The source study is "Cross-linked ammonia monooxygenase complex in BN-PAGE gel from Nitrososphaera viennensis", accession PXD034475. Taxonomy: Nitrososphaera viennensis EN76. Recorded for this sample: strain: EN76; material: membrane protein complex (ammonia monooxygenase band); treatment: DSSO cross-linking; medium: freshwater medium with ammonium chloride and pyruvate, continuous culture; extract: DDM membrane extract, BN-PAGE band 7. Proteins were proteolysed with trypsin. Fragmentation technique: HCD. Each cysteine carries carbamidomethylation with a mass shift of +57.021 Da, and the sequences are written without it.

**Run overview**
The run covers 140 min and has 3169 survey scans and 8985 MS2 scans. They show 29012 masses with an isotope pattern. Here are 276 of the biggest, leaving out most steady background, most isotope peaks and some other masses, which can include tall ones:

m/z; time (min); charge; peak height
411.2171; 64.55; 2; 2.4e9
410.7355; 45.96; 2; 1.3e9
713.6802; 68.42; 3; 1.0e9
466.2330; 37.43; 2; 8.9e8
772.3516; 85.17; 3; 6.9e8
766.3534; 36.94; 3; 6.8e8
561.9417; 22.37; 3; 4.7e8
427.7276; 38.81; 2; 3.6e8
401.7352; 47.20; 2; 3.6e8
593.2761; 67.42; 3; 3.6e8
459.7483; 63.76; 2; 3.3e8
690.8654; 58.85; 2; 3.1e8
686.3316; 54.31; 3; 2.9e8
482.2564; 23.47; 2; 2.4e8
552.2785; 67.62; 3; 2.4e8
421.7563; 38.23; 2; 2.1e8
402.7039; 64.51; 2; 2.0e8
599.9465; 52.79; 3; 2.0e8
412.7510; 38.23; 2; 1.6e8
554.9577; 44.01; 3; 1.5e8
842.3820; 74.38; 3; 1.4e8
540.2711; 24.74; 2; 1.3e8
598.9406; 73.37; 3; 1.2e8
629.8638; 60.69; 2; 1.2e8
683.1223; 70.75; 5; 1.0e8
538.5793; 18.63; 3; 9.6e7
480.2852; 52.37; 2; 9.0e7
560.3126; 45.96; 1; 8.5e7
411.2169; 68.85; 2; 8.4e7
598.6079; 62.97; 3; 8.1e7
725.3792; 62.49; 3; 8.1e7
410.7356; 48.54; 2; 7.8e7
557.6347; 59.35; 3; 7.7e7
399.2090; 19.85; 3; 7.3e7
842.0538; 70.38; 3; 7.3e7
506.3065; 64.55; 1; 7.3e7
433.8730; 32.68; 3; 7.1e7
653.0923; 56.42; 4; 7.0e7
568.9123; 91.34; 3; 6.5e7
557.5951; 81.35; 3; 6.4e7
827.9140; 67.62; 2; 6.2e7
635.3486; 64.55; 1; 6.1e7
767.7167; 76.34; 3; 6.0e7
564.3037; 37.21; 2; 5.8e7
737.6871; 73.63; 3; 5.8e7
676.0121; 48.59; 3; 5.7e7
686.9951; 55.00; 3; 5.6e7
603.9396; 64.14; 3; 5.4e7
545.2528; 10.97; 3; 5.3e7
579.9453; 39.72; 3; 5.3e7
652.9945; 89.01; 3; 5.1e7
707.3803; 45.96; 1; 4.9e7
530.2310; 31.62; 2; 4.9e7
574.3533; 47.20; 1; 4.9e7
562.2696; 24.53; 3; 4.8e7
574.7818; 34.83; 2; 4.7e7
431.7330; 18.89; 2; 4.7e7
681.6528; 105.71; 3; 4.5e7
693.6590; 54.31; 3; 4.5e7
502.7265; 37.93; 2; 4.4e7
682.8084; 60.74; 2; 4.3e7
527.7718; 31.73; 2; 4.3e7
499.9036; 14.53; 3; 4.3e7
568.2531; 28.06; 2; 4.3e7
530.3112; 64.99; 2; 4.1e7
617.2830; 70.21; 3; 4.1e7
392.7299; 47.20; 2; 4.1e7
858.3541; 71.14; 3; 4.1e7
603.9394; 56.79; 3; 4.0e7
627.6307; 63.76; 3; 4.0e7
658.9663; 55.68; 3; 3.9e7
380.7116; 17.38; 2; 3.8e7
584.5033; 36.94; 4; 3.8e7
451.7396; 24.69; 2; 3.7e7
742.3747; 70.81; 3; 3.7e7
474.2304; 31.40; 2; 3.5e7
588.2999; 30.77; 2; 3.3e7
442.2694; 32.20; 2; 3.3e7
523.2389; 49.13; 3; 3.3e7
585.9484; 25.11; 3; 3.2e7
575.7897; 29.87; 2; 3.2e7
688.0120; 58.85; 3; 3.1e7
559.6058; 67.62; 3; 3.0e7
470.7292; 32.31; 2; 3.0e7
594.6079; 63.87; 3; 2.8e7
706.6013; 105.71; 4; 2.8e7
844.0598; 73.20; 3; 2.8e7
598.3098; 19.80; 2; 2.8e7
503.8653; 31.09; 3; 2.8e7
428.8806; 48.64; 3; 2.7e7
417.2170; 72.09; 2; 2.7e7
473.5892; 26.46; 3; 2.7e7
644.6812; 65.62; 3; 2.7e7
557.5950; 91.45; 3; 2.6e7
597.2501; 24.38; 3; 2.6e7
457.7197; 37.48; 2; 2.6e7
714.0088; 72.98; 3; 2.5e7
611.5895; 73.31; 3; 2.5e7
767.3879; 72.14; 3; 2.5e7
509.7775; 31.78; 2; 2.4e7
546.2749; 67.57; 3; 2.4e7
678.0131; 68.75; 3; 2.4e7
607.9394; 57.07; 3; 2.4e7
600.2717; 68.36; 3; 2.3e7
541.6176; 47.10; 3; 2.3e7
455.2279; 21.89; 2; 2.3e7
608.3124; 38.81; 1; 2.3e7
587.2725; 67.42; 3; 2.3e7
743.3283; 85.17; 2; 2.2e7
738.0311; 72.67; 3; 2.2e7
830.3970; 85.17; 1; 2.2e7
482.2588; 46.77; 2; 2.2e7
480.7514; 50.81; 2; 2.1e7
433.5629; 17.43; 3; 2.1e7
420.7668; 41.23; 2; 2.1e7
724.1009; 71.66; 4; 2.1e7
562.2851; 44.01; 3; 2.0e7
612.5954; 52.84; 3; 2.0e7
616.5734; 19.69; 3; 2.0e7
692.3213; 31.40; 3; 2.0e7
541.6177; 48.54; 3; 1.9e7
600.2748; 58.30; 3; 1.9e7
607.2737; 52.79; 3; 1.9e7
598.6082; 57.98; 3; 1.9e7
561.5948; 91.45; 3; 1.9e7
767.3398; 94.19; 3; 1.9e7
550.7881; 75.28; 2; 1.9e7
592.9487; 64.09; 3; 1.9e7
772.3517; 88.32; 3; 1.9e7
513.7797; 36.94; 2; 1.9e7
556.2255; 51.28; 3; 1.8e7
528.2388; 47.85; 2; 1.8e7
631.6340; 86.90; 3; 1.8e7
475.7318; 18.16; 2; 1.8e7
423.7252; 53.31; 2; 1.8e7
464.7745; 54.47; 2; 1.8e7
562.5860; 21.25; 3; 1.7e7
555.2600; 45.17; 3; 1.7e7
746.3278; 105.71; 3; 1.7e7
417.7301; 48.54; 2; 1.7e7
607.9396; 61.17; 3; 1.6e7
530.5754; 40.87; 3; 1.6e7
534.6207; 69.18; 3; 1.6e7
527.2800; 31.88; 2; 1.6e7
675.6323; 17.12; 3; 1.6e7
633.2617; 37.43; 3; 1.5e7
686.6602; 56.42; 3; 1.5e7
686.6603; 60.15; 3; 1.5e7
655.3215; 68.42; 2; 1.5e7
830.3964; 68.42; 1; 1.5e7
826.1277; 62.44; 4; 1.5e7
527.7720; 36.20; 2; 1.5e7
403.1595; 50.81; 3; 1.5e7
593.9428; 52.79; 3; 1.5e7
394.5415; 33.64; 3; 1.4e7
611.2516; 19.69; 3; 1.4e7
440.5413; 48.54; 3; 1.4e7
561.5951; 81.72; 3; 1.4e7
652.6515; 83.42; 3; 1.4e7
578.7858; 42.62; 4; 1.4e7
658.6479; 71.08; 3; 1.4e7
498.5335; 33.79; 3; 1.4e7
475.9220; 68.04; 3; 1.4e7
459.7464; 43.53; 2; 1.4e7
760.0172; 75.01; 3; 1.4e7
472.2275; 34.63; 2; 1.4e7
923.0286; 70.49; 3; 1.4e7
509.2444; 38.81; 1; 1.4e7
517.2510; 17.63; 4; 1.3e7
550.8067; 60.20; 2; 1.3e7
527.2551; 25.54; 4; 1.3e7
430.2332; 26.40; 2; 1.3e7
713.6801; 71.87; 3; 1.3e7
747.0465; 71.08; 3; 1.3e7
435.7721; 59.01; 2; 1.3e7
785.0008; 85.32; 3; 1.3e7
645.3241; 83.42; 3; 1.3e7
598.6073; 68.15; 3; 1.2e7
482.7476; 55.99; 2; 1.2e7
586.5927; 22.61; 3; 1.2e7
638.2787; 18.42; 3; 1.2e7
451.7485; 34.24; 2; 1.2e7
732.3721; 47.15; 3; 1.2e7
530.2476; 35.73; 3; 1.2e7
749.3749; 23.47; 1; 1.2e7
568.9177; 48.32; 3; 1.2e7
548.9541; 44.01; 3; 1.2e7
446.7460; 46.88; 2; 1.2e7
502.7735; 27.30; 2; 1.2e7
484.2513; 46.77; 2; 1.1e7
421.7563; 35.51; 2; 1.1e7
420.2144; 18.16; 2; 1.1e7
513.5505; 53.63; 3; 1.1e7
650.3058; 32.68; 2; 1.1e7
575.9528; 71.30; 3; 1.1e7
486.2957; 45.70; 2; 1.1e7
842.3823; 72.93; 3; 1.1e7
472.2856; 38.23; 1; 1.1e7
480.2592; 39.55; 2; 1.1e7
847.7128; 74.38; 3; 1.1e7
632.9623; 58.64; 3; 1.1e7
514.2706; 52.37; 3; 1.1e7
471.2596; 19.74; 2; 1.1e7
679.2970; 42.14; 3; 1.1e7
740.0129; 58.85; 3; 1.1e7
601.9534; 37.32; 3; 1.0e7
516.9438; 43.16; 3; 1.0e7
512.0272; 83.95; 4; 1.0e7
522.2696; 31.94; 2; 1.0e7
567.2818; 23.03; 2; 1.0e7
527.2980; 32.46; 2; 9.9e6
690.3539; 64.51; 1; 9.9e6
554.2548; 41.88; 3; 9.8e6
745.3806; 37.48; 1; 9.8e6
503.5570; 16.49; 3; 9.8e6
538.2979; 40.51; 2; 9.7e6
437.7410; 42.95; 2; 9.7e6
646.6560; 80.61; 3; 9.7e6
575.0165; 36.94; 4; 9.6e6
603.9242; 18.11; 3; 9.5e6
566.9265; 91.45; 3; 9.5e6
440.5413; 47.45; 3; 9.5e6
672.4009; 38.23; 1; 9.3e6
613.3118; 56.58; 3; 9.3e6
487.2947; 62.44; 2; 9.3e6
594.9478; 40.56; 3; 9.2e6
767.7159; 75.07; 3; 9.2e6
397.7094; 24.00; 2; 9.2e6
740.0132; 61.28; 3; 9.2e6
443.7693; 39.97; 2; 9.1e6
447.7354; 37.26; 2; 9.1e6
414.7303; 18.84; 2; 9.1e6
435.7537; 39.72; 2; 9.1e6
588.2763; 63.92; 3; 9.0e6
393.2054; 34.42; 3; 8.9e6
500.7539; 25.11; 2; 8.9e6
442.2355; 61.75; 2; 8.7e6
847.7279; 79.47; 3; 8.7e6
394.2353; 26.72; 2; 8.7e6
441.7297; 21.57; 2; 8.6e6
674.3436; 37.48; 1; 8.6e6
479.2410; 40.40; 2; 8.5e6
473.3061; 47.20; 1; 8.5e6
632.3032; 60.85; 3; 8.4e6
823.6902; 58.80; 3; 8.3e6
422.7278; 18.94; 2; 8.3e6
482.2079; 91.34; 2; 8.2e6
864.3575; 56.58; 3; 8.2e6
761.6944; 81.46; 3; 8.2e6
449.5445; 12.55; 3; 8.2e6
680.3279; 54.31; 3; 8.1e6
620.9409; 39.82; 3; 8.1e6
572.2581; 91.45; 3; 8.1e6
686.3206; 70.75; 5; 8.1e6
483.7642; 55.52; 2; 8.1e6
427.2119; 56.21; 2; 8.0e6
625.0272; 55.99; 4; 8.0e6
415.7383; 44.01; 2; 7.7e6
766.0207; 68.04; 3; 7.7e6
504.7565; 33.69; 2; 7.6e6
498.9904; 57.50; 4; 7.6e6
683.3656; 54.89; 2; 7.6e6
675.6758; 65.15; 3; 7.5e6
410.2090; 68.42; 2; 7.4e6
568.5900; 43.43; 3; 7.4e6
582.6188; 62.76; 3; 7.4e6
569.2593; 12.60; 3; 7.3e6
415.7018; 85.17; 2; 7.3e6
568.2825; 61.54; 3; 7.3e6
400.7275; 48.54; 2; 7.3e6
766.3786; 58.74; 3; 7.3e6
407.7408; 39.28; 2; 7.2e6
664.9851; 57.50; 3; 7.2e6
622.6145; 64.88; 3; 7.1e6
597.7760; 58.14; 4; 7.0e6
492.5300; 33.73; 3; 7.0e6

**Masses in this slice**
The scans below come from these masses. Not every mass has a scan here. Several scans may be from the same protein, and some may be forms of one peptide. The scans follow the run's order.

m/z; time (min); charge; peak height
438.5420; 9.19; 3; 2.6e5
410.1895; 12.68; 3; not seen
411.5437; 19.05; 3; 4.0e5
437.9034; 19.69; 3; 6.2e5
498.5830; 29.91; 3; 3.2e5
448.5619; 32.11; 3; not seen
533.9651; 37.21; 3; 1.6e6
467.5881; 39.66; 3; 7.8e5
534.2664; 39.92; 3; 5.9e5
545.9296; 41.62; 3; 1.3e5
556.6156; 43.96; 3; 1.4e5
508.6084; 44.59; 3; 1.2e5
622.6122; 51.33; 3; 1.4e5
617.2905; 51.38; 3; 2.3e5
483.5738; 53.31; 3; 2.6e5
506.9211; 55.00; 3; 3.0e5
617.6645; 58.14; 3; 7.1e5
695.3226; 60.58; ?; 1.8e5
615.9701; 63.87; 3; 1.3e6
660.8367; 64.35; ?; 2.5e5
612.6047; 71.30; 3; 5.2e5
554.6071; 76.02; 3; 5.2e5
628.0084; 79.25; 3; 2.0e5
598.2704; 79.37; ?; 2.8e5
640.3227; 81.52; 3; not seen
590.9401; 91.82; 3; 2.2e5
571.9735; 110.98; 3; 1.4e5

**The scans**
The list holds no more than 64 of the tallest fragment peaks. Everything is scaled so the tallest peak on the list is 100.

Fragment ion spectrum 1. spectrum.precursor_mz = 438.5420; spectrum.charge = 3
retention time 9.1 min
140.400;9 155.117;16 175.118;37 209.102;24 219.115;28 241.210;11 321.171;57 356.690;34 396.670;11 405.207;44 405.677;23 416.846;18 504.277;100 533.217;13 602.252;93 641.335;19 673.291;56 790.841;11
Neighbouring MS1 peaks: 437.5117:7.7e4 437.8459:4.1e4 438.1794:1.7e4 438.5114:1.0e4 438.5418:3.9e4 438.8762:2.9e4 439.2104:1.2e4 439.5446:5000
What each peak is:
y4+: 504.277
b6+: 602.252
y5++: 321.171
b7+: 673.291
y3+: 405.207
y1+: 175.118
y6++: 356.690
int(AH): 209.102
b8++: 405.677
y5+: 641.335
b8-H2O++: 396.670
Leading candidate: RGSEGDAHVTER, probability 0.90

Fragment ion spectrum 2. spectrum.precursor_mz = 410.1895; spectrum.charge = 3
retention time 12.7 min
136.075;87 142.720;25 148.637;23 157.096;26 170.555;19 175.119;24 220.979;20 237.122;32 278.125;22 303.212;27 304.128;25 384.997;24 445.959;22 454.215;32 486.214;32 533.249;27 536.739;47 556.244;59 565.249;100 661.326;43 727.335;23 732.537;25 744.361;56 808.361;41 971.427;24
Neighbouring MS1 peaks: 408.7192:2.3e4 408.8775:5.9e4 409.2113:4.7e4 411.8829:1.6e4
What each peak is:
y9++: 565.249
immonium Y: 136.075
y9-H2O++: 556.244
y6-CH4SO+: 744.361
y8++: 536.739
y5+: 661.326
y6+: 808.361
y7-CH4SO++: 454.215
y7++: 486.214
y2+: 303.212
y9-CH4SO++: 533.249
b2+: 157.096
y1+: 175.119
y7+: 971.427
Leading candidate: VGTYM[Oxidation]NDEKR, probability 0.99

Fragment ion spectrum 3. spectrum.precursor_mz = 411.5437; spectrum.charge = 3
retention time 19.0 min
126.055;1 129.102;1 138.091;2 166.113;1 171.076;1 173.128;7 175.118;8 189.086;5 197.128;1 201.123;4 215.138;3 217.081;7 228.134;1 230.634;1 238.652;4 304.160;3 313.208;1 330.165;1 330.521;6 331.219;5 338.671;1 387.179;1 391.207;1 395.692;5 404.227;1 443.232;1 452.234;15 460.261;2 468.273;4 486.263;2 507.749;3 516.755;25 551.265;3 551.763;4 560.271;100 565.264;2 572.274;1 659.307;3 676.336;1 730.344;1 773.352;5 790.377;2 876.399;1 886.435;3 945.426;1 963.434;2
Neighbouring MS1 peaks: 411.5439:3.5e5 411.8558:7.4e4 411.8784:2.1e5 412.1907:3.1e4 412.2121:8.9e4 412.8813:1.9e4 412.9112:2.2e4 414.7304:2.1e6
What each peak is:
y9++: 560.271
y8++: 516.755
y7++: 452.234
y1+: 175.118
a2+: 173.128
int(SE): 217.081
y2+: 331.219
int(SE-CO): 189.086
y6++: 395.692
y9-NH3++: 551.763
b2+: 201.123
y9-H2O++: 551.265
y8-H2O++: 507.749
y7-NH3+: 886.435
y5-NH3+: 659.307
y3+: 460.261
y6+: 790.377
y3-NH3+: 443.232
y5++: 338.671
y6-NH3++: 387.179
b3+: 330.165
y2++: 166.113
int(LN): 228.134
y4-NH3+: 572.274
y3++: 230.634
y2-H2O+: 313.208
y5+: 676.336
Leading candidate: ISELNSEERR, probability 0.99

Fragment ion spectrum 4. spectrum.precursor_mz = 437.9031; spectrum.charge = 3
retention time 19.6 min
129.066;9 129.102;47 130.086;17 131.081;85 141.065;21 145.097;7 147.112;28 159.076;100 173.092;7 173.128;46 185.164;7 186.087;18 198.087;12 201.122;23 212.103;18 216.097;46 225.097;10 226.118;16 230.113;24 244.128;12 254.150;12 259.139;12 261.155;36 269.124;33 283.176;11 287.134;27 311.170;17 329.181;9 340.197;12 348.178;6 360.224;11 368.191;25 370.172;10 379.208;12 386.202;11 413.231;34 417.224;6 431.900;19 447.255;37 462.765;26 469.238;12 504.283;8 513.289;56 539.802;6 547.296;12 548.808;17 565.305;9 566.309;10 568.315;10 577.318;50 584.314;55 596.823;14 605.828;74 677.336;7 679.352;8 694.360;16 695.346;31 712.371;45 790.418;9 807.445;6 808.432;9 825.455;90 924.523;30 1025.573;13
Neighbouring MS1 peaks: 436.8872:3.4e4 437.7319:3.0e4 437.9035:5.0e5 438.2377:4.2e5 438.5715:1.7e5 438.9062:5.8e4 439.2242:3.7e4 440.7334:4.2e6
What each peak is:
b2+: 159.076
y7+: 825.455
y2++: 131.081
y12++: 605.828
y9++: 513.289
y5+: 584.314
y11++: 577.318
y1-H2O+: 129.102
b3+: 216.097
int(TV-CO): 173.128
y6+: 712.371
y4+: 447.255
y2+: 261.155
y7++: 413.231
b4-H2O+: 269.124
y6-NH3+: 695.346
y8+: 924.523
y1+: 147.112
b4+: 287.134
y8++: 462.765
int(GAT): 230.113
int(TV): 201.122
b2-H2O+: 141.065
precursor-H2O+++: 431.900
int(GAT-H2O): 212.103
int(GGA): 186.087
y10++: 548.808
y1-NH3+: 130.086
y6-H2O+: 694.360
y12-H2O++: 596.823
y9+: 1025.573
b6-H2O+: 469.238
a4+: 259.139
int(IQH): 379.208
b3-H2O+: 198.087
y2-NH3+: 244.128
y3+: 360.224
int(HS): 225.097
y11-H2O++: 568.315
b5-H2O+: 370.172
int(GATV): 329.181
y7-NH3+: 808.432
int(GA): 129.066
y9-H2O++: 504.283
int(AT-CO): 145.097
int(AT): 173.092
y6-NH3++: 348.178
y10-H2O++: 539.802
y7-H2O+: 807.445
Leading candidate: TGGATVIQHSVNK, probability 0.99

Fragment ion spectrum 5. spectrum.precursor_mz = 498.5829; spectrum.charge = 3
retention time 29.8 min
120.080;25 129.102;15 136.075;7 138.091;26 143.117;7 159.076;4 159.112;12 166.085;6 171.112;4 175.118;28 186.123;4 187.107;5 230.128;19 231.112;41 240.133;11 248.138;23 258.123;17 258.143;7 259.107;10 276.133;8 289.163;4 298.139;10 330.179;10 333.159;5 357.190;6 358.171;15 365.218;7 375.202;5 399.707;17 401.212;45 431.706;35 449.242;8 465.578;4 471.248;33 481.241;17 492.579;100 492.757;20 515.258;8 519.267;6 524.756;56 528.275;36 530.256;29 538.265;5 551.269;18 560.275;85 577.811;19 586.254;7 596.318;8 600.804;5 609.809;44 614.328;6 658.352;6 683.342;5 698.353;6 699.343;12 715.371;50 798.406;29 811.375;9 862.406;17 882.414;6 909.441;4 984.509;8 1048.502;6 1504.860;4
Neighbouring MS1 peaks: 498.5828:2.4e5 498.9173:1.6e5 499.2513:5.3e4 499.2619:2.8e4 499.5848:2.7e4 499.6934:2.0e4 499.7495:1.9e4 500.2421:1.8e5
What each peak is:
precursor-H2O+++: 492.579
y10++: 560.275
y9++: 524.756
y6+: 715.371
y3+: 401.212
y11++: 609.809
y10-CH4SO++: 528.275
y7++: 431.706
y4+: 530.256
y7-CH4SO+: 798.406
y1+: 175.118
immonium F: 120.080
a2+: 248.138
y9-CH4SO++: 492.757
y11-CH4SO++: 577.811
y10-H2O++: 551.269
y7+: 862.406
b2-H2O+: 258.123
y8++: 481.241
y7-CH4SO++: 399.707
b3-NH3+: 358.171
int(SV-CO): 159.112
int(KE-H2O): 240.133
b2-NH3+: 259.107
y8-CH4SO++: 449.242
b2+: 276.133
y9-CH4SO+: 984.509
b5-H2O+: 515.258
int(VA-CO): 143.117
int(KE): 258.143
b6-H2O+: 614.328
y5+: 658.352
b3-H2O+: 357.190
y9+: 1048.502
b3+: 375.202
b10-H2O++: 538.265
y12++: 683.342
int(SV): 187.107
int(M[Oxidation]GK): 333.159
y11-H2O++: 600.804
int(VA): 171.112
int(AS): 159.076
int(GK): 186.123
Leading candidate: QFVASVM[Oxidation]GKEPER, probability 0.99

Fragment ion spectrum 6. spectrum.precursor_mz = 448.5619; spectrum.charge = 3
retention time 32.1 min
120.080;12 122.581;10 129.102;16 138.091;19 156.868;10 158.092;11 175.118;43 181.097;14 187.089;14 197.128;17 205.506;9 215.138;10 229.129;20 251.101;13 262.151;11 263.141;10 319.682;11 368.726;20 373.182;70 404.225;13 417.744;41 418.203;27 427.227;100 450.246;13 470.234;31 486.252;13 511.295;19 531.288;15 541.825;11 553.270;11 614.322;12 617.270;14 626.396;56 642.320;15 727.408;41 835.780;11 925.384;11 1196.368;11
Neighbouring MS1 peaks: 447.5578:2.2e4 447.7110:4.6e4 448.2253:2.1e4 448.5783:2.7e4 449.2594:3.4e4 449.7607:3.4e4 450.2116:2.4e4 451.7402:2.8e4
What each peak is:
precursor-CH4SO+++: 427.227
b3+: 373.182
y1+: 175.118
y6+: 727.408
b4+: 470.234
y3+: 418.203
y4+: 531.288
b5+: 617.270
y8++: 486.252
y5+: 614.322
y1-NH3+: 158.092
b5-CH4SO+: 553.270
Leading candidate: TRDPM[Oxidation]LT[Dehydrated]LQDR, probability 0.90

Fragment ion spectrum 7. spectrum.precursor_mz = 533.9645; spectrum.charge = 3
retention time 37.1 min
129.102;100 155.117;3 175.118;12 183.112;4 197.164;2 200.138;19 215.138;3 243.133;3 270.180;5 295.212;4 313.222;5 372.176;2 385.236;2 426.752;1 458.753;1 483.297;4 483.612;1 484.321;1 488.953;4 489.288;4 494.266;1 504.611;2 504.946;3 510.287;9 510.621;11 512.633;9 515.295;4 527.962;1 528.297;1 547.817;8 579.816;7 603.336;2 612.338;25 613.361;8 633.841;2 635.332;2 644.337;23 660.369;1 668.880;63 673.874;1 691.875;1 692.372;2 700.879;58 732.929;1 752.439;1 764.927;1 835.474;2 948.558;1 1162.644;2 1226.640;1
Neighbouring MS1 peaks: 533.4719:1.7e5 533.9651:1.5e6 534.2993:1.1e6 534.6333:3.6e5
What each peak is:
y11-CH4SO++: 668.880
y11++: 700.879
y10-CH4SO++: 612.338
y10++: 644.337
b2+: 200.138
y1+: 175.118
y12+++ iso1: 510.621
y12+++: 510.287
precursor-CH4SO+++: 512.633
y9-CH4SO++: 547.817
y5+: 613.361
y9++: 579.816
b3+: 313.222
y8-CH4SO++: 483.297
b2-NH3+: 183.112
b3-H2O+: 295.212
y8++: 515.295
int(LEE): 372.176
y6++: 385.236
y11-NH3++: 692.372
y10-H2O++: 635.332
y12++: 764.927
y11-H2O++: 691.875
precursor-H2O+++ iso1: 528.297
y12-CH4SO++: 732.929
y6-NH3+: 752.439
precursor-H2O+++: 527.962
y7++: 458.753
b8++: 494.266
y7-CH4SO++: 426.752
Leading candidate: AKLEELM[Oxidation]RPIVER, probability 0.99

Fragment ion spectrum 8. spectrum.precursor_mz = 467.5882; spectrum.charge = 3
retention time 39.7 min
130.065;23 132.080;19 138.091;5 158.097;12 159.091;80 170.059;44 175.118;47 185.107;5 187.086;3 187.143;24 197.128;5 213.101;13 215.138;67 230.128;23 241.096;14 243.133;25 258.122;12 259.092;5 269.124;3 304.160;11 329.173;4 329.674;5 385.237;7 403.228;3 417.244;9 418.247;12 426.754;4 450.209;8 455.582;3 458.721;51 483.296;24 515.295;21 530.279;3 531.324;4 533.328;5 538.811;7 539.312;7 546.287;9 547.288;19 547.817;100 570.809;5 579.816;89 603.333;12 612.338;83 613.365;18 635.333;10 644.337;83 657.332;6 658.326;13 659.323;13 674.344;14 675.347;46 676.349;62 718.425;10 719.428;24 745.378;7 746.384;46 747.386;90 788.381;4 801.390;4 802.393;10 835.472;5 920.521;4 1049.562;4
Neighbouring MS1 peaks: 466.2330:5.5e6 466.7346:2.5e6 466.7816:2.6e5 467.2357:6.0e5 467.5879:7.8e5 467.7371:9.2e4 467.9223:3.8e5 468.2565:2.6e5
Compared with scan 7, this peptide measures about 199.13 Da lighter. The peaks in common include that scan's y1+, y5+, y6++, y8++, y9++ and y10++.
What each peak is:
y9-CH4SO++: 547.817
y9++: 579.816
y10++: 644.337
y10-CH4SO++: 612.338
a2+: 215.138
y1+: 175.118
b2+: 243.133
y8-CH4SO++: 483.296
y8++: 515.295
y5+: 613.365
y2+: 304.160
y10-H2O++: 635.333
y6++: 385.237
y9-H2O++: 570.809
y3+: 403.228
Leading candidate: LEELM[Oxidation]RPIVER, probability 0.99

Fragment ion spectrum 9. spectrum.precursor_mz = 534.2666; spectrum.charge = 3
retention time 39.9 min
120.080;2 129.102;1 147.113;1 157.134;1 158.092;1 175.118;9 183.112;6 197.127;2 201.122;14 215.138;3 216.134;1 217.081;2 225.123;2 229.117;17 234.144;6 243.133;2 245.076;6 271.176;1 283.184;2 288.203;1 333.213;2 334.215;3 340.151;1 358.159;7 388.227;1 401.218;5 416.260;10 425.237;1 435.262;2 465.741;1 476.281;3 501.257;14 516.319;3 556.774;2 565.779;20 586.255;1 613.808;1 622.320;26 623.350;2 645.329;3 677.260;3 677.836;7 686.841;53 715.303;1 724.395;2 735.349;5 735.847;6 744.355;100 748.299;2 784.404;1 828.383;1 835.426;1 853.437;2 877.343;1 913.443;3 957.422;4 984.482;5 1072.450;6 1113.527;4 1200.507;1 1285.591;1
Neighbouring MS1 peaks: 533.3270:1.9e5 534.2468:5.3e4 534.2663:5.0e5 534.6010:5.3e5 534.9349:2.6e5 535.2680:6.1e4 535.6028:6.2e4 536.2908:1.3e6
What each peak is:
y12++: 744.355
y11++: 686.841
y10++: 622.320
y9++: 565.779
b2+: 229.117
a2+: 201.122
y8++: 501.257
y3+: 416.260
y1+: 175.118
b3+: 358.159
y11-H2O++: 677.836
int(DE): 245.076
y12-NH3++: 735.847
y12-H2O++: 735.349
y6++: 401.218
y8-NH3+: 984.482
y9-NH3+: 1113.527
int(EL-CO): 215.138
y5+: 645.329
y7-NH3+: 913.443
y9-H2O++: 556.774
int(DE-CO): 217.081
int(EL): 243.133
int(EL-H2O): 225.123
y1-NH3+: 158.092
y6-NH3+: 784.404
y2+: 288.203
y7++: 465.741
y10-NH3++: 613.808
b3-H2O+: 340.151
y2-NH3+: 271.176
Leading candidate: IDELEAERNDQLR, probability 0.99

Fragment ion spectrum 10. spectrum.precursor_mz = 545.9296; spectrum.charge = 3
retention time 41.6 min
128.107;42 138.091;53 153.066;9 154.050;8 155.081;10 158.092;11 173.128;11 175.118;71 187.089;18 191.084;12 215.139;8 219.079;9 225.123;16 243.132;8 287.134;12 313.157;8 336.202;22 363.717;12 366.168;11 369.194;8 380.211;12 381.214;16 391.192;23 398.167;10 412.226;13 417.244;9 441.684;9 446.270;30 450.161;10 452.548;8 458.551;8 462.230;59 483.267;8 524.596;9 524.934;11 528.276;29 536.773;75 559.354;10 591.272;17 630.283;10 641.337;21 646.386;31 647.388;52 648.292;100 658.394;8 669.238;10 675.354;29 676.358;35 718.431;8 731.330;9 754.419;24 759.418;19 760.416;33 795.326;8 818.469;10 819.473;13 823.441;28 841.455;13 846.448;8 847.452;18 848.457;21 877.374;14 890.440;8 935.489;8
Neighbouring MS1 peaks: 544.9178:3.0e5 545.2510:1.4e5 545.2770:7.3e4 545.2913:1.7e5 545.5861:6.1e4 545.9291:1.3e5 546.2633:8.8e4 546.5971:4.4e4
What each peak is:
y6+: 648.292
y1+: 175.118
y4+: 462.230
b8-H2O+: 823.441
b7+: 754.419
y3+: 391.192
b3+: 336.202
b6+: 641.337
y5+: 591.272
b8-H2O++: 412.226
b8+: 841.455
y5-H2O++: 287.134
precursor-CH4SO+++ iso1: 524.934
y1-NH3+: 158.092
y7-CH4SO++: 366.168
y7++: 398.167
y6-H2O+: 630.283
b14++: 731.330
precursor-CH4SO+++: 524.596
y8++: 441.684
y7+: 795.326
b4+: 483.267
Leading candidate: VVHFTGLSM[Oxidation]GEATDR, probability 0.99

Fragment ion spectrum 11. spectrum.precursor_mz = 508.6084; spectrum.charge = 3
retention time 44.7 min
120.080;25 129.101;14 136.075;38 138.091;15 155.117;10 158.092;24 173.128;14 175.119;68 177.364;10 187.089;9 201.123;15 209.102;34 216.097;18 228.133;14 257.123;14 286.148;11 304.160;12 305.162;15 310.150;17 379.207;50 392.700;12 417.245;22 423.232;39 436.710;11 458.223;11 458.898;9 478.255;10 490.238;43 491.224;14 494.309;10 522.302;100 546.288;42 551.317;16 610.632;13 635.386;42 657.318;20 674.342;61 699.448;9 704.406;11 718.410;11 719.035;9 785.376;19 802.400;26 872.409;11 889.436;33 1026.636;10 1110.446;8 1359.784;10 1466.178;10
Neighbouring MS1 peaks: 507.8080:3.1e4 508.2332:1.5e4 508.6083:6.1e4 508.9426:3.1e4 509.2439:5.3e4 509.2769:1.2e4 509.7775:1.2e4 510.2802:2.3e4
What each peak is:
b5+: 522.302
y1+: 175.119
y5+: 674.342
b6+: 635.386
y4+: 546.288
b4+: 423.232
b2+: 209.102
y7+: 889.436
y6+: 802.400
y1-NH3+: 158.092
y3+: 417.245
y5-NH3+: 657.318
y6-NH3+: 785.376
int(SQ): 216.097
b3+: 310.150
int(LS): 201.123
int(LS-CO): 173.128
int(QQ): 257.123
y6-H2O++: 392.700
y2+: 304.160
b7-H2O+: 704.406
y7-NH3+: 872.409
y2-H2O+: 286.148
y7-NH3++: 436.710
a5+: 494.309
Leading candidate: HATLVLSQQELER, probability 0.99

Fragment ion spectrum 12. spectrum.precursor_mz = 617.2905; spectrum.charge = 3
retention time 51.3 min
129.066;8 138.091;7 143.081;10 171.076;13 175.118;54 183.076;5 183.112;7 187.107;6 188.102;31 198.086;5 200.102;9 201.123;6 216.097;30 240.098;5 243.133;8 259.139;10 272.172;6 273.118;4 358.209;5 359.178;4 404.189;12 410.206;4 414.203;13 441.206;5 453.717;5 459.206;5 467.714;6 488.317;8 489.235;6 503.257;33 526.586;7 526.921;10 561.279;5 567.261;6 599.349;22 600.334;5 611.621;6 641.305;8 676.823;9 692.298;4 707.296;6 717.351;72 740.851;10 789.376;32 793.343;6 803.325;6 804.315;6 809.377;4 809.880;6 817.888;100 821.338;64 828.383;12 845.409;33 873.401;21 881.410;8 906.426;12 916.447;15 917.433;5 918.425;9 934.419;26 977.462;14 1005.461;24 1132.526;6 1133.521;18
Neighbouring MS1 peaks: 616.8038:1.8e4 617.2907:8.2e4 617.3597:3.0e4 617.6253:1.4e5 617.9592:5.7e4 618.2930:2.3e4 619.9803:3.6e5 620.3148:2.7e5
What each peak is:
y15++: 817.888
y6+: 717.351
b8+: 821.338
y1+: 175.118
y7+: 845.409
y4+: 503.257
y14++: 789.376
a2+: 188.102
b2+: 216.097
b9+: 934.419
b10+: 1005.461
b11+: 1133.521
y8+: 916.447
a10+: 977.462
y7-H2O++: 414.203
y7-NH3+: 828.383
y3+: 404.189
a9+: 906.426
y13++: 740.851
y14+++ iso1: 526.921
int(QA): 200.102
y12++: 676.823
y11++: 641.305
y14+++: 526.586
a8+: 793.343
b8-NH3+: 804.315
precursor-NH3+++: 611.621
b8-H2O+: 803.325
y15-NH3++ iso1: 809.880
b2-H2O+: 198.086
b3+: 273.118
y15-NH3++: 809.377
y6++: 359.178
Leading candidate: NTGPQATEIAQVDVNDR + a sodium ion in place of a proton (+21.982 Da) (site open), probability 0.90

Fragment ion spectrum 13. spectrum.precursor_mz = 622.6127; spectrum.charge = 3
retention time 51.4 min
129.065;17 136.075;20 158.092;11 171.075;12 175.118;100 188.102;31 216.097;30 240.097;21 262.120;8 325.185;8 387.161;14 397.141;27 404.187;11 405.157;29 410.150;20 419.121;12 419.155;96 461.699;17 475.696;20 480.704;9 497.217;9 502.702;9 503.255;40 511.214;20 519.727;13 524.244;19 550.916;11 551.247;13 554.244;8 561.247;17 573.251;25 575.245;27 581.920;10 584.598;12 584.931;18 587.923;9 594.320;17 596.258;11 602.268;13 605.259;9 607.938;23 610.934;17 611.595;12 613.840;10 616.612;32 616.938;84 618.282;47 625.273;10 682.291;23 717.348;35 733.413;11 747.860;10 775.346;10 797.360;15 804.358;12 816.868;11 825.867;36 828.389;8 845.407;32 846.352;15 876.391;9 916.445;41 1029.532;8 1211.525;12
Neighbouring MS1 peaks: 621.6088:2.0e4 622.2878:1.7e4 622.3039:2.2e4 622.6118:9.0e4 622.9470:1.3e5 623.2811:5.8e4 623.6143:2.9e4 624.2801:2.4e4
Compared with scan 12, the neutral mass is about 15.97 Da heavier. Shared peaks include that scan's b2+, y1+, y3+, y4+, y6+, y7+ and y8+. Moved by the same mass, divided by the ion's charge: that scan's y14++ to 797.360, y15++ to 825.867.
What each peak is:
y1+: 175.118
precursor-NH3+++: 616.938
y5+: 618.282
y8+: 916.445
y4+: 503.255
y15++: 825.867
y6+: 717.348
y7+: 845.407
precursor-H2O+++: 616.612
a2+: 188.102
b2+: 216.097
y16+++ iso1: 584.931
y14++: 797.360
y3-NH3+: 387.161
y15+++ iso1: 551.247
y16+++: 584.598
y15-H2O++: 816.868
y15+++: 550.916
y3+: 404.187
y1-NH3+: 158.092
y16++: 876.391
y7-NH3+: 828.389
y9+: 1029.532
Leading candidate: NTGPQATEIAQVDVNDR + a calcium ion in place of two protons (+37.947 Da) (site open), probability 0.90

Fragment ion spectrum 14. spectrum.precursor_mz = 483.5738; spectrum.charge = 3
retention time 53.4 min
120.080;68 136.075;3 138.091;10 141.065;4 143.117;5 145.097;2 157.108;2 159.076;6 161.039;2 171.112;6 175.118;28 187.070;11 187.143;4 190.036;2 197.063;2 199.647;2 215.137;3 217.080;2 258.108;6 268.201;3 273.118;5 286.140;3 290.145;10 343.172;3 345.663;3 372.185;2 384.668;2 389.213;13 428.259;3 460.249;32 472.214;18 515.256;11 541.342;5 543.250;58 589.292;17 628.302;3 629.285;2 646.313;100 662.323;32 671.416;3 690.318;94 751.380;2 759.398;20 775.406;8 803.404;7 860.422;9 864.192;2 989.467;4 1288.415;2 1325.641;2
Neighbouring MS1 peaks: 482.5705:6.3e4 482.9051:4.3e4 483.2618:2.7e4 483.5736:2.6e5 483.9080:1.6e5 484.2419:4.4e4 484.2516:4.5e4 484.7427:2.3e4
What each peak is:
y6+: 646.313
b6+: 690.318
immonium F: 120.080
b5+: 543.250
a6+: 662.323
y4+: 460.249
y1+: 175.118
y7+: 759.398
b4+: 472.214
y5+: 589.292
y3+: 389.213
a5+: 515.256
int(DA): 187.070
y2+: 290.145
b8+: 860.422
a7+: 775.406
b7+: 803.404
int(DA-CO): 159.076
int(GEA): 258.108
int(LG): 171.112
int(LG-CO): 143.117
y2-NH3+: 273.118
b9+: 989.467
b6++: 345.663
int(AVD): 286.140
y6-H2O+: 628.302
b3+: 343.172
y1-H2O+: 157.108
y3-NH3+: 372.185
y6-NH3+: 629.285
Leading candidate: RDAEAFLGEAVDR, probability 0.99

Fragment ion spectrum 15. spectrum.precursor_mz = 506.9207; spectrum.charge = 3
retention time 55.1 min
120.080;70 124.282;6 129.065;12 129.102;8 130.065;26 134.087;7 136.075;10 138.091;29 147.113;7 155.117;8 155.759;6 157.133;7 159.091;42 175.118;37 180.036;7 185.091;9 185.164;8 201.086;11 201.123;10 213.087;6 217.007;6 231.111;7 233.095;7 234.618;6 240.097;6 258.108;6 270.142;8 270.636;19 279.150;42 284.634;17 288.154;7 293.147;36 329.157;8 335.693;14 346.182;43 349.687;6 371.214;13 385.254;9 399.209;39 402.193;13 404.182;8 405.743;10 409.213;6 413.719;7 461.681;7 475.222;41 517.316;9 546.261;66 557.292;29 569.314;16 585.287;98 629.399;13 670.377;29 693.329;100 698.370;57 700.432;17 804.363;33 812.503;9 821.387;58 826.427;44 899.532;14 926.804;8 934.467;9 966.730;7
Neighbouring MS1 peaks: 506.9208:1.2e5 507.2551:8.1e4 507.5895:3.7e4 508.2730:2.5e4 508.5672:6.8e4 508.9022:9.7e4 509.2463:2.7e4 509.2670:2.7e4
What each peak is:
y6+: 693.329
b4+: 585.287
immonium F: 120.080
y5+: 546.261
y7+: 821.387
b5+: 698.370
b6+: 826.427
y3+: 346.182
immonium W: 159.091
y4+: 475.222
b3+: 399.209
y1+: 175.118
b4++: 293.147
y7-NH3+: 804.363
a5+: 670.377
a4+: 557.292
b4-NH3++: 284.634
a3+: 371.214
y7-H2O++: 402.193
int(AE): 201.086
y8+: 934.467
y3-NH3+: 329.157
b6++: 413.719
int(AEG-H2O): 240.097
b5++: 349.687
int(AEG): 258.108
Leading candidate: RNQWIQFAEGNR, probability 0.99

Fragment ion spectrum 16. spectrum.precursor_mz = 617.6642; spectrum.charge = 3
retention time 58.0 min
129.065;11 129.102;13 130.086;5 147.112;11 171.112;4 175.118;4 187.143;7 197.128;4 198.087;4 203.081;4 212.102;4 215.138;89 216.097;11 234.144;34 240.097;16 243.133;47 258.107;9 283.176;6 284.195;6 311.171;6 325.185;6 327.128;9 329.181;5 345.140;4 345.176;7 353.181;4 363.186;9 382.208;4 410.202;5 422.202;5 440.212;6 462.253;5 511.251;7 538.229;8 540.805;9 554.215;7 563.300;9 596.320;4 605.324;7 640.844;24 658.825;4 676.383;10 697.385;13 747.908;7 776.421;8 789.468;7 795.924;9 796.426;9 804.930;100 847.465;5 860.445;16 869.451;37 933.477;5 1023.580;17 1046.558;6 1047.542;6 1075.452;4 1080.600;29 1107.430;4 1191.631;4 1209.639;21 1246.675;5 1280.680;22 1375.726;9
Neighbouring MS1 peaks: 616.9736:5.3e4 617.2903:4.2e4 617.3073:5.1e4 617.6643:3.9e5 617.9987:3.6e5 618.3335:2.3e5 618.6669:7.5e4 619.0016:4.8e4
What each peak is:
y16++: 804.930
a2+: 215.138
b2+: 243.133
y17++: 869.451
y2+: 234.144
y10+: 1080.600
y12++: 640.844
y12+: 1280.680
y11+: 1209.639
y9+: 1023.580
y17-H2O++: 860.445
int(AEG-H2O): 240.097
y13++: 697.385
y1-H2O+: 129.102
int(GGT): 216.097
y1+: 147.112
y6+: 676.383
int(AEG): 258.107
y16-H2O++ iso1: 796.426
y10++: 540.805
y3+: 363.186
y5+: 563.300
y16-H2O++: 795.924
y15++: 776.421
y11++: 605.324
y14++: 747.908
y3-H2O+: 345.176
y7+: 789.468
b5-H2O+: 440.212
y4+: 462.253
y1-NH3+: 130.086
int(GGTL): 329.181
int(GGT-H2O): 198.087
y11-H2O+: 1191.631
y11-H2O++: 596.320
int(EGGT): 345.140
Leading candidate: IEGGTLAEGPHLLTVESK, probability 0.99

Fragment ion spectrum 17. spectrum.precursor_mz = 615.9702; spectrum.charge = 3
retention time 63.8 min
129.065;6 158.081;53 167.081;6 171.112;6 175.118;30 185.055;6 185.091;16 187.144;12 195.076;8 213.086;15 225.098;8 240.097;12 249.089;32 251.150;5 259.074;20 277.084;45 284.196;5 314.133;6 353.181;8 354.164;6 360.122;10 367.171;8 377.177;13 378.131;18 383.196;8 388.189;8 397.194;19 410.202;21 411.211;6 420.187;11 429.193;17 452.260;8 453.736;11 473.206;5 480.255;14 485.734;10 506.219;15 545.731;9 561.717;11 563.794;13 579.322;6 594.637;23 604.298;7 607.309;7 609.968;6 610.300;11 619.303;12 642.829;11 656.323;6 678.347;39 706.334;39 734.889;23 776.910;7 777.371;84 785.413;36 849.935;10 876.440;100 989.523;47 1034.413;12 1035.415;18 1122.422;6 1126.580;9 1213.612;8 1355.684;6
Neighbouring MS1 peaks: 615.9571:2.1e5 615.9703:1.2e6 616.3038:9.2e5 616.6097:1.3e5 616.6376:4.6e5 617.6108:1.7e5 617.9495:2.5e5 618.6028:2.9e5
What each peak is:
y8+: 876.440
y7+: 777.371
y9+: 989.523
b2+: 277.084
y13++: 678.347
y6+: 706.334
y15++: 785.413
a2+: 249.089
y1+: 175.118
y14++: 734.889
precursor-CH4SO+++: 594.637
b2-H2O+: 259.074
b3+: 378.131
b8++: 429.193
y4+: 506.219
b2-CH4SO+: 213.086
y3+: 377.177
y10++: 563.794
y5+: 619.303
y12++: 642.829
precursor-NH3+++: 610.300
b8-H2O++: 420.187
b3-H2O+: 360.122
b9++: 485.734
y16++: 849.935
y10+: 1126.580
int(AASH): 367.171
int(SH): 225.098
y11+: 1213.612
y11++: 607.309
y13+: 1355.684
b7-CH4SO+: 656.323
b3-CH4SO+: 314.133
precursor-H2O+++: 609.968
int(VA): 171.112
b4-H2O+: 473.206
int(LVA): 284.196
int(HL): 251.150
Leading candidate: M[Oxidation]ETIAASHLVASLESDR, probability 0.99

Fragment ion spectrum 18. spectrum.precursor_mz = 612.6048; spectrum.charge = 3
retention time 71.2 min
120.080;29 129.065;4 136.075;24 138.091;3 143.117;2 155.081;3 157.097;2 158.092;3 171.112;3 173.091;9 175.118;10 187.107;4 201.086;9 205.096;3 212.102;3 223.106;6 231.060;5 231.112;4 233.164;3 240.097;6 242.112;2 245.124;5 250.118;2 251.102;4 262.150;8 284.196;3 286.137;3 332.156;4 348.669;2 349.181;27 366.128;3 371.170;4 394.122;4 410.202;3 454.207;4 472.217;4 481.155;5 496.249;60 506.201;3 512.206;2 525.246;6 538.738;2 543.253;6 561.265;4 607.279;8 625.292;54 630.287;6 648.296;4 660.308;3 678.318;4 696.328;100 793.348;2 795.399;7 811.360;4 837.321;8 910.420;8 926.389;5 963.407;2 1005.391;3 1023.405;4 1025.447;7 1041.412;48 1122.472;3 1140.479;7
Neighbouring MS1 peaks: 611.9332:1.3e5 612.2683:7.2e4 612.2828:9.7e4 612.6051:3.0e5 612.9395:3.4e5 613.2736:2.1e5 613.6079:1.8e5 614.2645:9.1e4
What each peak is:
y6+: 696.328
y4+: 496.249
y5+: 625.292
b10+: 1041.412
immonium F: 120.080
y3+: 349.181
immonium Y: 136.075
y1+: 175.118
int(AE): 201.086
int(TA): 173.091
y2+: 262.150
y8+: 910.420
y5-H2O+: 607.279
y7+: 795.399
y9+: 1025.447
b11+: 1140.479
b7-H2O+: 630.287
b6-H2O+: 543.253
int(SY-CO): 223.106
b9+: 926.389
y2-NH3+: 245.124
int(DD): 231.060
int(SYDD): 481.155
y3-NH3+: 332.156
b10-H2O+: 1023.405
b5-H2O+: 472.217
int(YDD): 394.122
b6+: 561.265
b7+: 648.296
int(SY): 251.102
y6-H2O+: 678.318
b4-H2O+: 371.170
b8+: 811.360
y1-NH3+: 158.092
int(PST): 286.137
int(VA): 171.112
b11-H2O+: 1122.472
b2+: 205.096
int(GP): 155.081
int(SYD): 366.128
int(VA-CO): 143.117
y6++: 348.669
b8-H2O+: 793.348
int(GPS): 242.112
Leading candidate: FGPSTASYDDVAEFSSR, probability 0.99

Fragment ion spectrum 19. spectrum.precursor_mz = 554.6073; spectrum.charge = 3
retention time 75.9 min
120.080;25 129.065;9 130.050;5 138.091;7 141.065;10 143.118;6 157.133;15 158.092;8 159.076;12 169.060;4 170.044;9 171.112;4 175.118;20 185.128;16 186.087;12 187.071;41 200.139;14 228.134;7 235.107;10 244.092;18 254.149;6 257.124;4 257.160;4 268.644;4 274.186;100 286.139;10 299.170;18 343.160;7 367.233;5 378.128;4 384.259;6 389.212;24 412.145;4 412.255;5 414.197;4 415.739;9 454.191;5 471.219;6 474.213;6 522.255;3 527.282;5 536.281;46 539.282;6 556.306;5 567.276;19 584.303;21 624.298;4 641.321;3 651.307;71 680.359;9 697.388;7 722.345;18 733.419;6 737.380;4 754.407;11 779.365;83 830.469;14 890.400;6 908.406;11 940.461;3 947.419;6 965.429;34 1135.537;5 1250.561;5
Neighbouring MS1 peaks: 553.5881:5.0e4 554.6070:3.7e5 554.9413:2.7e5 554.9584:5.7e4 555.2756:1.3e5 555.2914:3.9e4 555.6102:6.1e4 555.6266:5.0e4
What each peak is:
y2+: 274.186
y7+: 779.365
y5+: 651.307
y4+: 536.281
int(GE): 187.071
y9+: 965.429
immonium F: 120.080
y3+: 389.212
b6+: 584.303
y1+: 175.118
b6-NH3+: 567.276
y6+: 722.345
int(GEG): 244.092
b3+: 299.170
b2+: 185.128
a2+: 157.133
int(NI-CO): 200.139
int(AN): 186.087
int(GE-CO): 159.076
y8+: 908.406
b8+: 754.407
int(IDG): 286.139
int(GA): 129.065
b7-NH3+: 680.359
y1-NH3+: 158.092
int(NID): 343.160
int(NI): 228.134
b7+: 697.388
y9-H2O+: 947.419
int(GL-CO): 143.118
a4+: 384.259
y9-H2O++: 474.213
y8-H2O+: 890.400
b5+: 527.282
y12+: 1250.561
y11+: 1135.537
b4+: 412.255
a6+: 556.306
b8-NH3+: 737.380
y2-NH3+: 257.160
int(DFD): 378.128
int(GE-H2O): 169.060
int(ANID): 414.197
int(GL): 171.112
y4++: 268.644
b10+: 940.461
Leading candidate: IANIDGLGEGADFDVR, probability 0.99

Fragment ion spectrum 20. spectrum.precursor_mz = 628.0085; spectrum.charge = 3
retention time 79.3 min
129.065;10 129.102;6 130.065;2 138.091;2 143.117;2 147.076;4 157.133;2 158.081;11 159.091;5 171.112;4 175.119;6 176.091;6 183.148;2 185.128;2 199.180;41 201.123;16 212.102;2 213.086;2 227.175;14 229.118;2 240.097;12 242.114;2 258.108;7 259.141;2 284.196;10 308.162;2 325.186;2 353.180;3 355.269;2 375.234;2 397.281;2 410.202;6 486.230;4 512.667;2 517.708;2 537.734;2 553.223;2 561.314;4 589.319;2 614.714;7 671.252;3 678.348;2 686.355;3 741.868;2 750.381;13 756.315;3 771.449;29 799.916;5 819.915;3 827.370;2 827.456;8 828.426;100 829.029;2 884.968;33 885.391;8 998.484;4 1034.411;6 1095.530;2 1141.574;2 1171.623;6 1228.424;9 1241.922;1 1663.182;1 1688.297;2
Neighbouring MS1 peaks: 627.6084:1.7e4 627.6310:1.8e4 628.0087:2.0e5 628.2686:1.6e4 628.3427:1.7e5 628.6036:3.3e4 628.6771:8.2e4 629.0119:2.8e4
What each peak is:
y14++: 828.426
a2+: 199.180
y15++: 884.968
y6+: 771.449
int(VT): 201.123
b2+: 227.175
y12++: 750.381
b3+: 284.196
y1+: 175.119
y13++: 799.916
immonium W: 159.091
y4+: 561.314
int(DVRD): 486.230
int(LG): 171.112
y11++: 686.355
y14-NH3++: 819.915
y12-NH3++: 741.868
y3+: 375.234
int(LG-CO): 143.117
int(DP): 213.086
y2-NH3+: 259.141
Leading candidate: ILGVQDVRDDPLWVTR, probability 0.99

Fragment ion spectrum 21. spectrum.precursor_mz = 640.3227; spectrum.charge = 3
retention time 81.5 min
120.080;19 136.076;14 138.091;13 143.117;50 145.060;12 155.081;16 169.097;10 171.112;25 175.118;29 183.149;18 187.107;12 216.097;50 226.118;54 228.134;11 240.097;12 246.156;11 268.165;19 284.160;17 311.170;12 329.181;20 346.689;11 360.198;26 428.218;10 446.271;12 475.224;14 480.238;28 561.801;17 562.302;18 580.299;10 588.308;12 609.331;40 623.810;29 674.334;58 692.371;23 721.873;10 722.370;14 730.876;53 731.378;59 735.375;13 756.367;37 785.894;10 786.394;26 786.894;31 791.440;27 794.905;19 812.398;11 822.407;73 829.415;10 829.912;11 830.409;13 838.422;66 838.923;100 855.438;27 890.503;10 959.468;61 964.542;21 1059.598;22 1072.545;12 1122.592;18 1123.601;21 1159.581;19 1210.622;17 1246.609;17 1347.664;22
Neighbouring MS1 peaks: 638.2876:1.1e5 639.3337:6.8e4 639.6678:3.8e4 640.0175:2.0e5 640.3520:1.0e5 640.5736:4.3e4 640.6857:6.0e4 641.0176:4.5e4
What each peak is:
y15++ iso1: 838.923
y7+: 822.407
y15++: 838.422
y8+: 959.468
y13++ iso1: 731.378
y12++: 674.334
b3-H2O+: 226.118
y13++: 730.876
int(SQ): 216.097
y14-NH3++ iso1: 786.894
y1+: 175.118
y11++: 623.810
y8++: 480.238
y3+: 360.198
y14-NH3++: 786.394
y12+: 1347.664
immonium F: 120.080
y14++: 794.905
y10+: 1159.581
y11+: 1246.609
y4+: 475.224
y13-H2O++ iso1: 722.370
y6+: 735.375
y15-NH3++ iso1: 830.409
b2+: 145.060
int(SV): 187.107
y9+: 1072.545
y5+: 588.308
y2+: 246.156
y15-NH3++: 829.912
y14-H2O++: 785.894
int(SV-H2O): 169.097
y10++: 580.299
y13-H2O++: 721.873
Leading candidate: GSVSQLTSSLHSFLDNAR, probability 0.99
Likely co-fragmented peptide: AVGTLGPISPAVVM[Oxidation]YTVAR [z=3] - b2+ 171.112, b3+ 228.134, b4+ 329.181, y4+ 446.271, y5+ 609.331, y6+ 756.367, y7+ 855.438, b11+ 964.542, y10+ 1122.592

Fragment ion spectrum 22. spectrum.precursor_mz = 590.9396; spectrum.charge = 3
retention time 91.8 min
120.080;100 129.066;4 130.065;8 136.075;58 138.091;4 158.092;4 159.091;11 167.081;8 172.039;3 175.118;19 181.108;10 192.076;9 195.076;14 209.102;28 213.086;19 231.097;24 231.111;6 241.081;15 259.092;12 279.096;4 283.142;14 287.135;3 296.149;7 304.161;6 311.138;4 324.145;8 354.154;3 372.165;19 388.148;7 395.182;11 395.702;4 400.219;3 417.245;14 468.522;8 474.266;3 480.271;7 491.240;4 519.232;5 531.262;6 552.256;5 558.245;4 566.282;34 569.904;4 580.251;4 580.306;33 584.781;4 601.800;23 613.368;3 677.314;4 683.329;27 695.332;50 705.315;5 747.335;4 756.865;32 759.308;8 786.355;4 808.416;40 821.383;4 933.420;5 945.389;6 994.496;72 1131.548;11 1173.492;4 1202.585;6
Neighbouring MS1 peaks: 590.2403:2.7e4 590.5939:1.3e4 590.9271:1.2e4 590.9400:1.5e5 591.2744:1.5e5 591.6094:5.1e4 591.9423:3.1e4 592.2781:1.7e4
What each peak is:
immonium F: 120.080
y7+: 994.496
immonium Y: 136.075
y5+: 695.332
y6+: 808.416
y8++: 566.282
y4+: 580.306
y11++: 756.865
int(AH): 209.102
y10++: 683.329
a2+: 231.097
y9++: 601.800
int(YAH): 372.165
y1+: 175.118
b2-H2O+: 241.081
y3+: 417.245
int(FY-CO): 283.142
b2+: 259.092
int(AHW): 395.182
immonium W: 159.091
y8+: 1131.548
int(AH-CO): 181.108
b6-H2O+: 759.308
int(HW): 324.145
b3-H2O+: 388.148
int(HW-CO): 296.149
y2+: 304.161
b7-H2O+: 945.389
y9+: 1202.585
int(FYAH): 519.232
int(HWID): 552.256
int(FY): 311.138
b9-H2O+: 1173.492
int(YAHW): 558.245
int(DY): 279.096
y1-NH3+: 158.092
y12++: 821.383
y2-NH3+: 287.135
y3-NH3+: 400.219
Leading candidate: EEFYAHWIDYIER, probability 0.99

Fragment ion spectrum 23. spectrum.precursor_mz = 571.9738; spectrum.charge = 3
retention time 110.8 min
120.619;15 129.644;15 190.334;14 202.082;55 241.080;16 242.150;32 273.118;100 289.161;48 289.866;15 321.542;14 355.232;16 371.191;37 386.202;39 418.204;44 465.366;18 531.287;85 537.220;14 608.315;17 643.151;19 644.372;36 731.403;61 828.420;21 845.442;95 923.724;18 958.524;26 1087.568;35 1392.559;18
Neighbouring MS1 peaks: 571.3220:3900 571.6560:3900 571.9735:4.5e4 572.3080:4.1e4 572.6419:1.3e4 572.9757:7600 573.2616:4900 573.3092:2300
What each peak is:
b3+: 273.118
y7+: 845.442
y4+: 531.287
y6+: 731.403
b2+: 202.082
y2+: 289.161
y3+: 418.204
b4+: 386.202
int(LQE): 371.191
y5+: 644.372
y9+: 1087.568
int(LQ): 242.150
y8+: 958.524
y7-NH3+: 828.420
y10++: 608.315
int(ILQ): 355.232
Leading candidate: SNAILQEINSLLENR, probability 0.99

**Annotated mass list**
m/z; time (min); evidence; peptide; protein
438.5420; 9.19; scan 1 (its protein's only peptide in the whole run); RGSEGDAHVTER; cdc48-5 (rests on one peptide)
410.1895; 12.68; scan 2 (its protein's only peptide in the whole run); VGTYM[Oxidation]NDEKR; rps19p (rests on one peptide)
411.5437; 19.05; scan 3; ISELNSEERR; Chromosome segregation protein SMC (A0A060HLQ4)
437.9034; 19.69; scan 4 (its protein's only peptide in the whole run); TGGATVIQHSVNK; Glycosyltransferase (A0A060HTM1) (rests on one peptide)
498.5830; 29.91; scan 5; QFVASVM[Oxidation]GKEPER; dnaK
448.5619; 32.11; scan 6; TRDPM[Oxidation]LT[Dehydrated]LQDR; ecr
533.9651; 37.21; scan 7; AKLEELM[Oxidation]RPIVER; dnaK
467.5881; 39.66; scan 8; LEELM[Oxidation]RPIVER; dnaK
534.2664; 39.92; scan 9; IDELEAERNDQLR; Chromosome segregation protein SMC (A0A060HLQ4)
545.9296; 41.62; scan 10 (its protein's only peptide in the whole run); VVHFTGLSM[Oxidation]GEATDR; cdc6-3 (rests on one peptide)
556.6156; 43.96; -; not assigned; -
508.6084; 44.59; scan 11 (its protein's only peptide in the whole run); HATLVLSQQELER; Uncharacterized protein (A0A060HU88) (rests on one peptide)
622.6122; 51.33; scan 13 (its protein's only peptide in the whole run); NTGPQATEIAQVDVNDR plus a calcium ion in place of two protons (+37.947 Da), site not determined; Putative Zinc/iron permease (A0A060HM32) (rests on one peptide)
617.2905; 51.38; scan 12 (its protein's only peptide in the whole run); NTGPQATEIAQVDVNDR and a sodium ion in place of a proton (+21.982 Da), position not fixed by the fragments; Putative Zinc/iron permease (A0A060HM32) (rests on one peptide)
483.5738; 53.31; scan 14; RDAEAFLGEAVDR; dnaK
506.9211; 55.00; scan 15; RNQWIQFAEGNR; pheS
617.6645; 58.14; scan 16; IEGGTLAEGPHLLTVESK; Putative subtilase family protein (A0A060HNZ2)
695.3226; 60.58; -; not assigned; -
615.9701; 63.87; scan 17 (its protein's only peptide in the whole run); M[Oxidation]ETIAASHLVASLESDR; Putative aspartokinase (A0A060HLL3) (rests on one peptide)
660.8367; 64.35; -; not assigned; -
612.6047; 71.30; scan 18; FGPSTASYDDVAEFSSR; Putative subtilase family protein (A0A060HNZ2)
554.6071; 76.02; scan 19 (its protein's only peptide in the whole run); IANIDGLGEGADFDVR; Uncharacterized protein (A0A060HR68) (rests on one peptide)
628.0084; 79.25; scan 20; ILGVQDVRDDPLWVTR; Putative superfamily I DNA and RNA helicase (A0A060HHV4)
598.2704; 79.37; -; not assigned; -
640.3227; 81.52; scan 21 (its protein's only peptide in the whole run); GSVSQLTSSLHSFLDNAR; Putative DEAD-box superfamily II helicase (A0A060HC05) (rests on one peptide)
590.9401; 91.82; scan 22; EEFYAHWIDYIER; Putative superfamily I DNA and RNA helicase (A0A060HHV4)
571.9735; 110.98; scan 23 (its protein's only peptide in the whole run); SNAILQEINSLLENR; czcD (rests on one peptide)

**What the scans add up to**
- Scans 3 and 9: 2 peptides of Chromosome segregation protein SMC (NVIE_003250, A0A060HLQ4). These scans cover residues 150-159 and 203-215 of its 1184 residues.
- Scans 5, 7, 8 and 14: 4 peptides of Chaperone protein DnaK (dnaK, A0A060HMF2). These scans cover residues 105-117, 280-292 and 328-340 of its 612 residues.
- Scans 16 and 18: 2 peptides of Putative subtilase family protein (NVIE_029250, A0A060HNZ2). These scans cover residues 642-658 and 1313-1330 of its 1573 residues.
- Scans 20 and 22: 2 peptides of Putative superfamily I DNA and RNA helicase (NVIE_009130, A0A060HHV4). These scans cover residues 670-685 and 781-793 of its 1348 residues.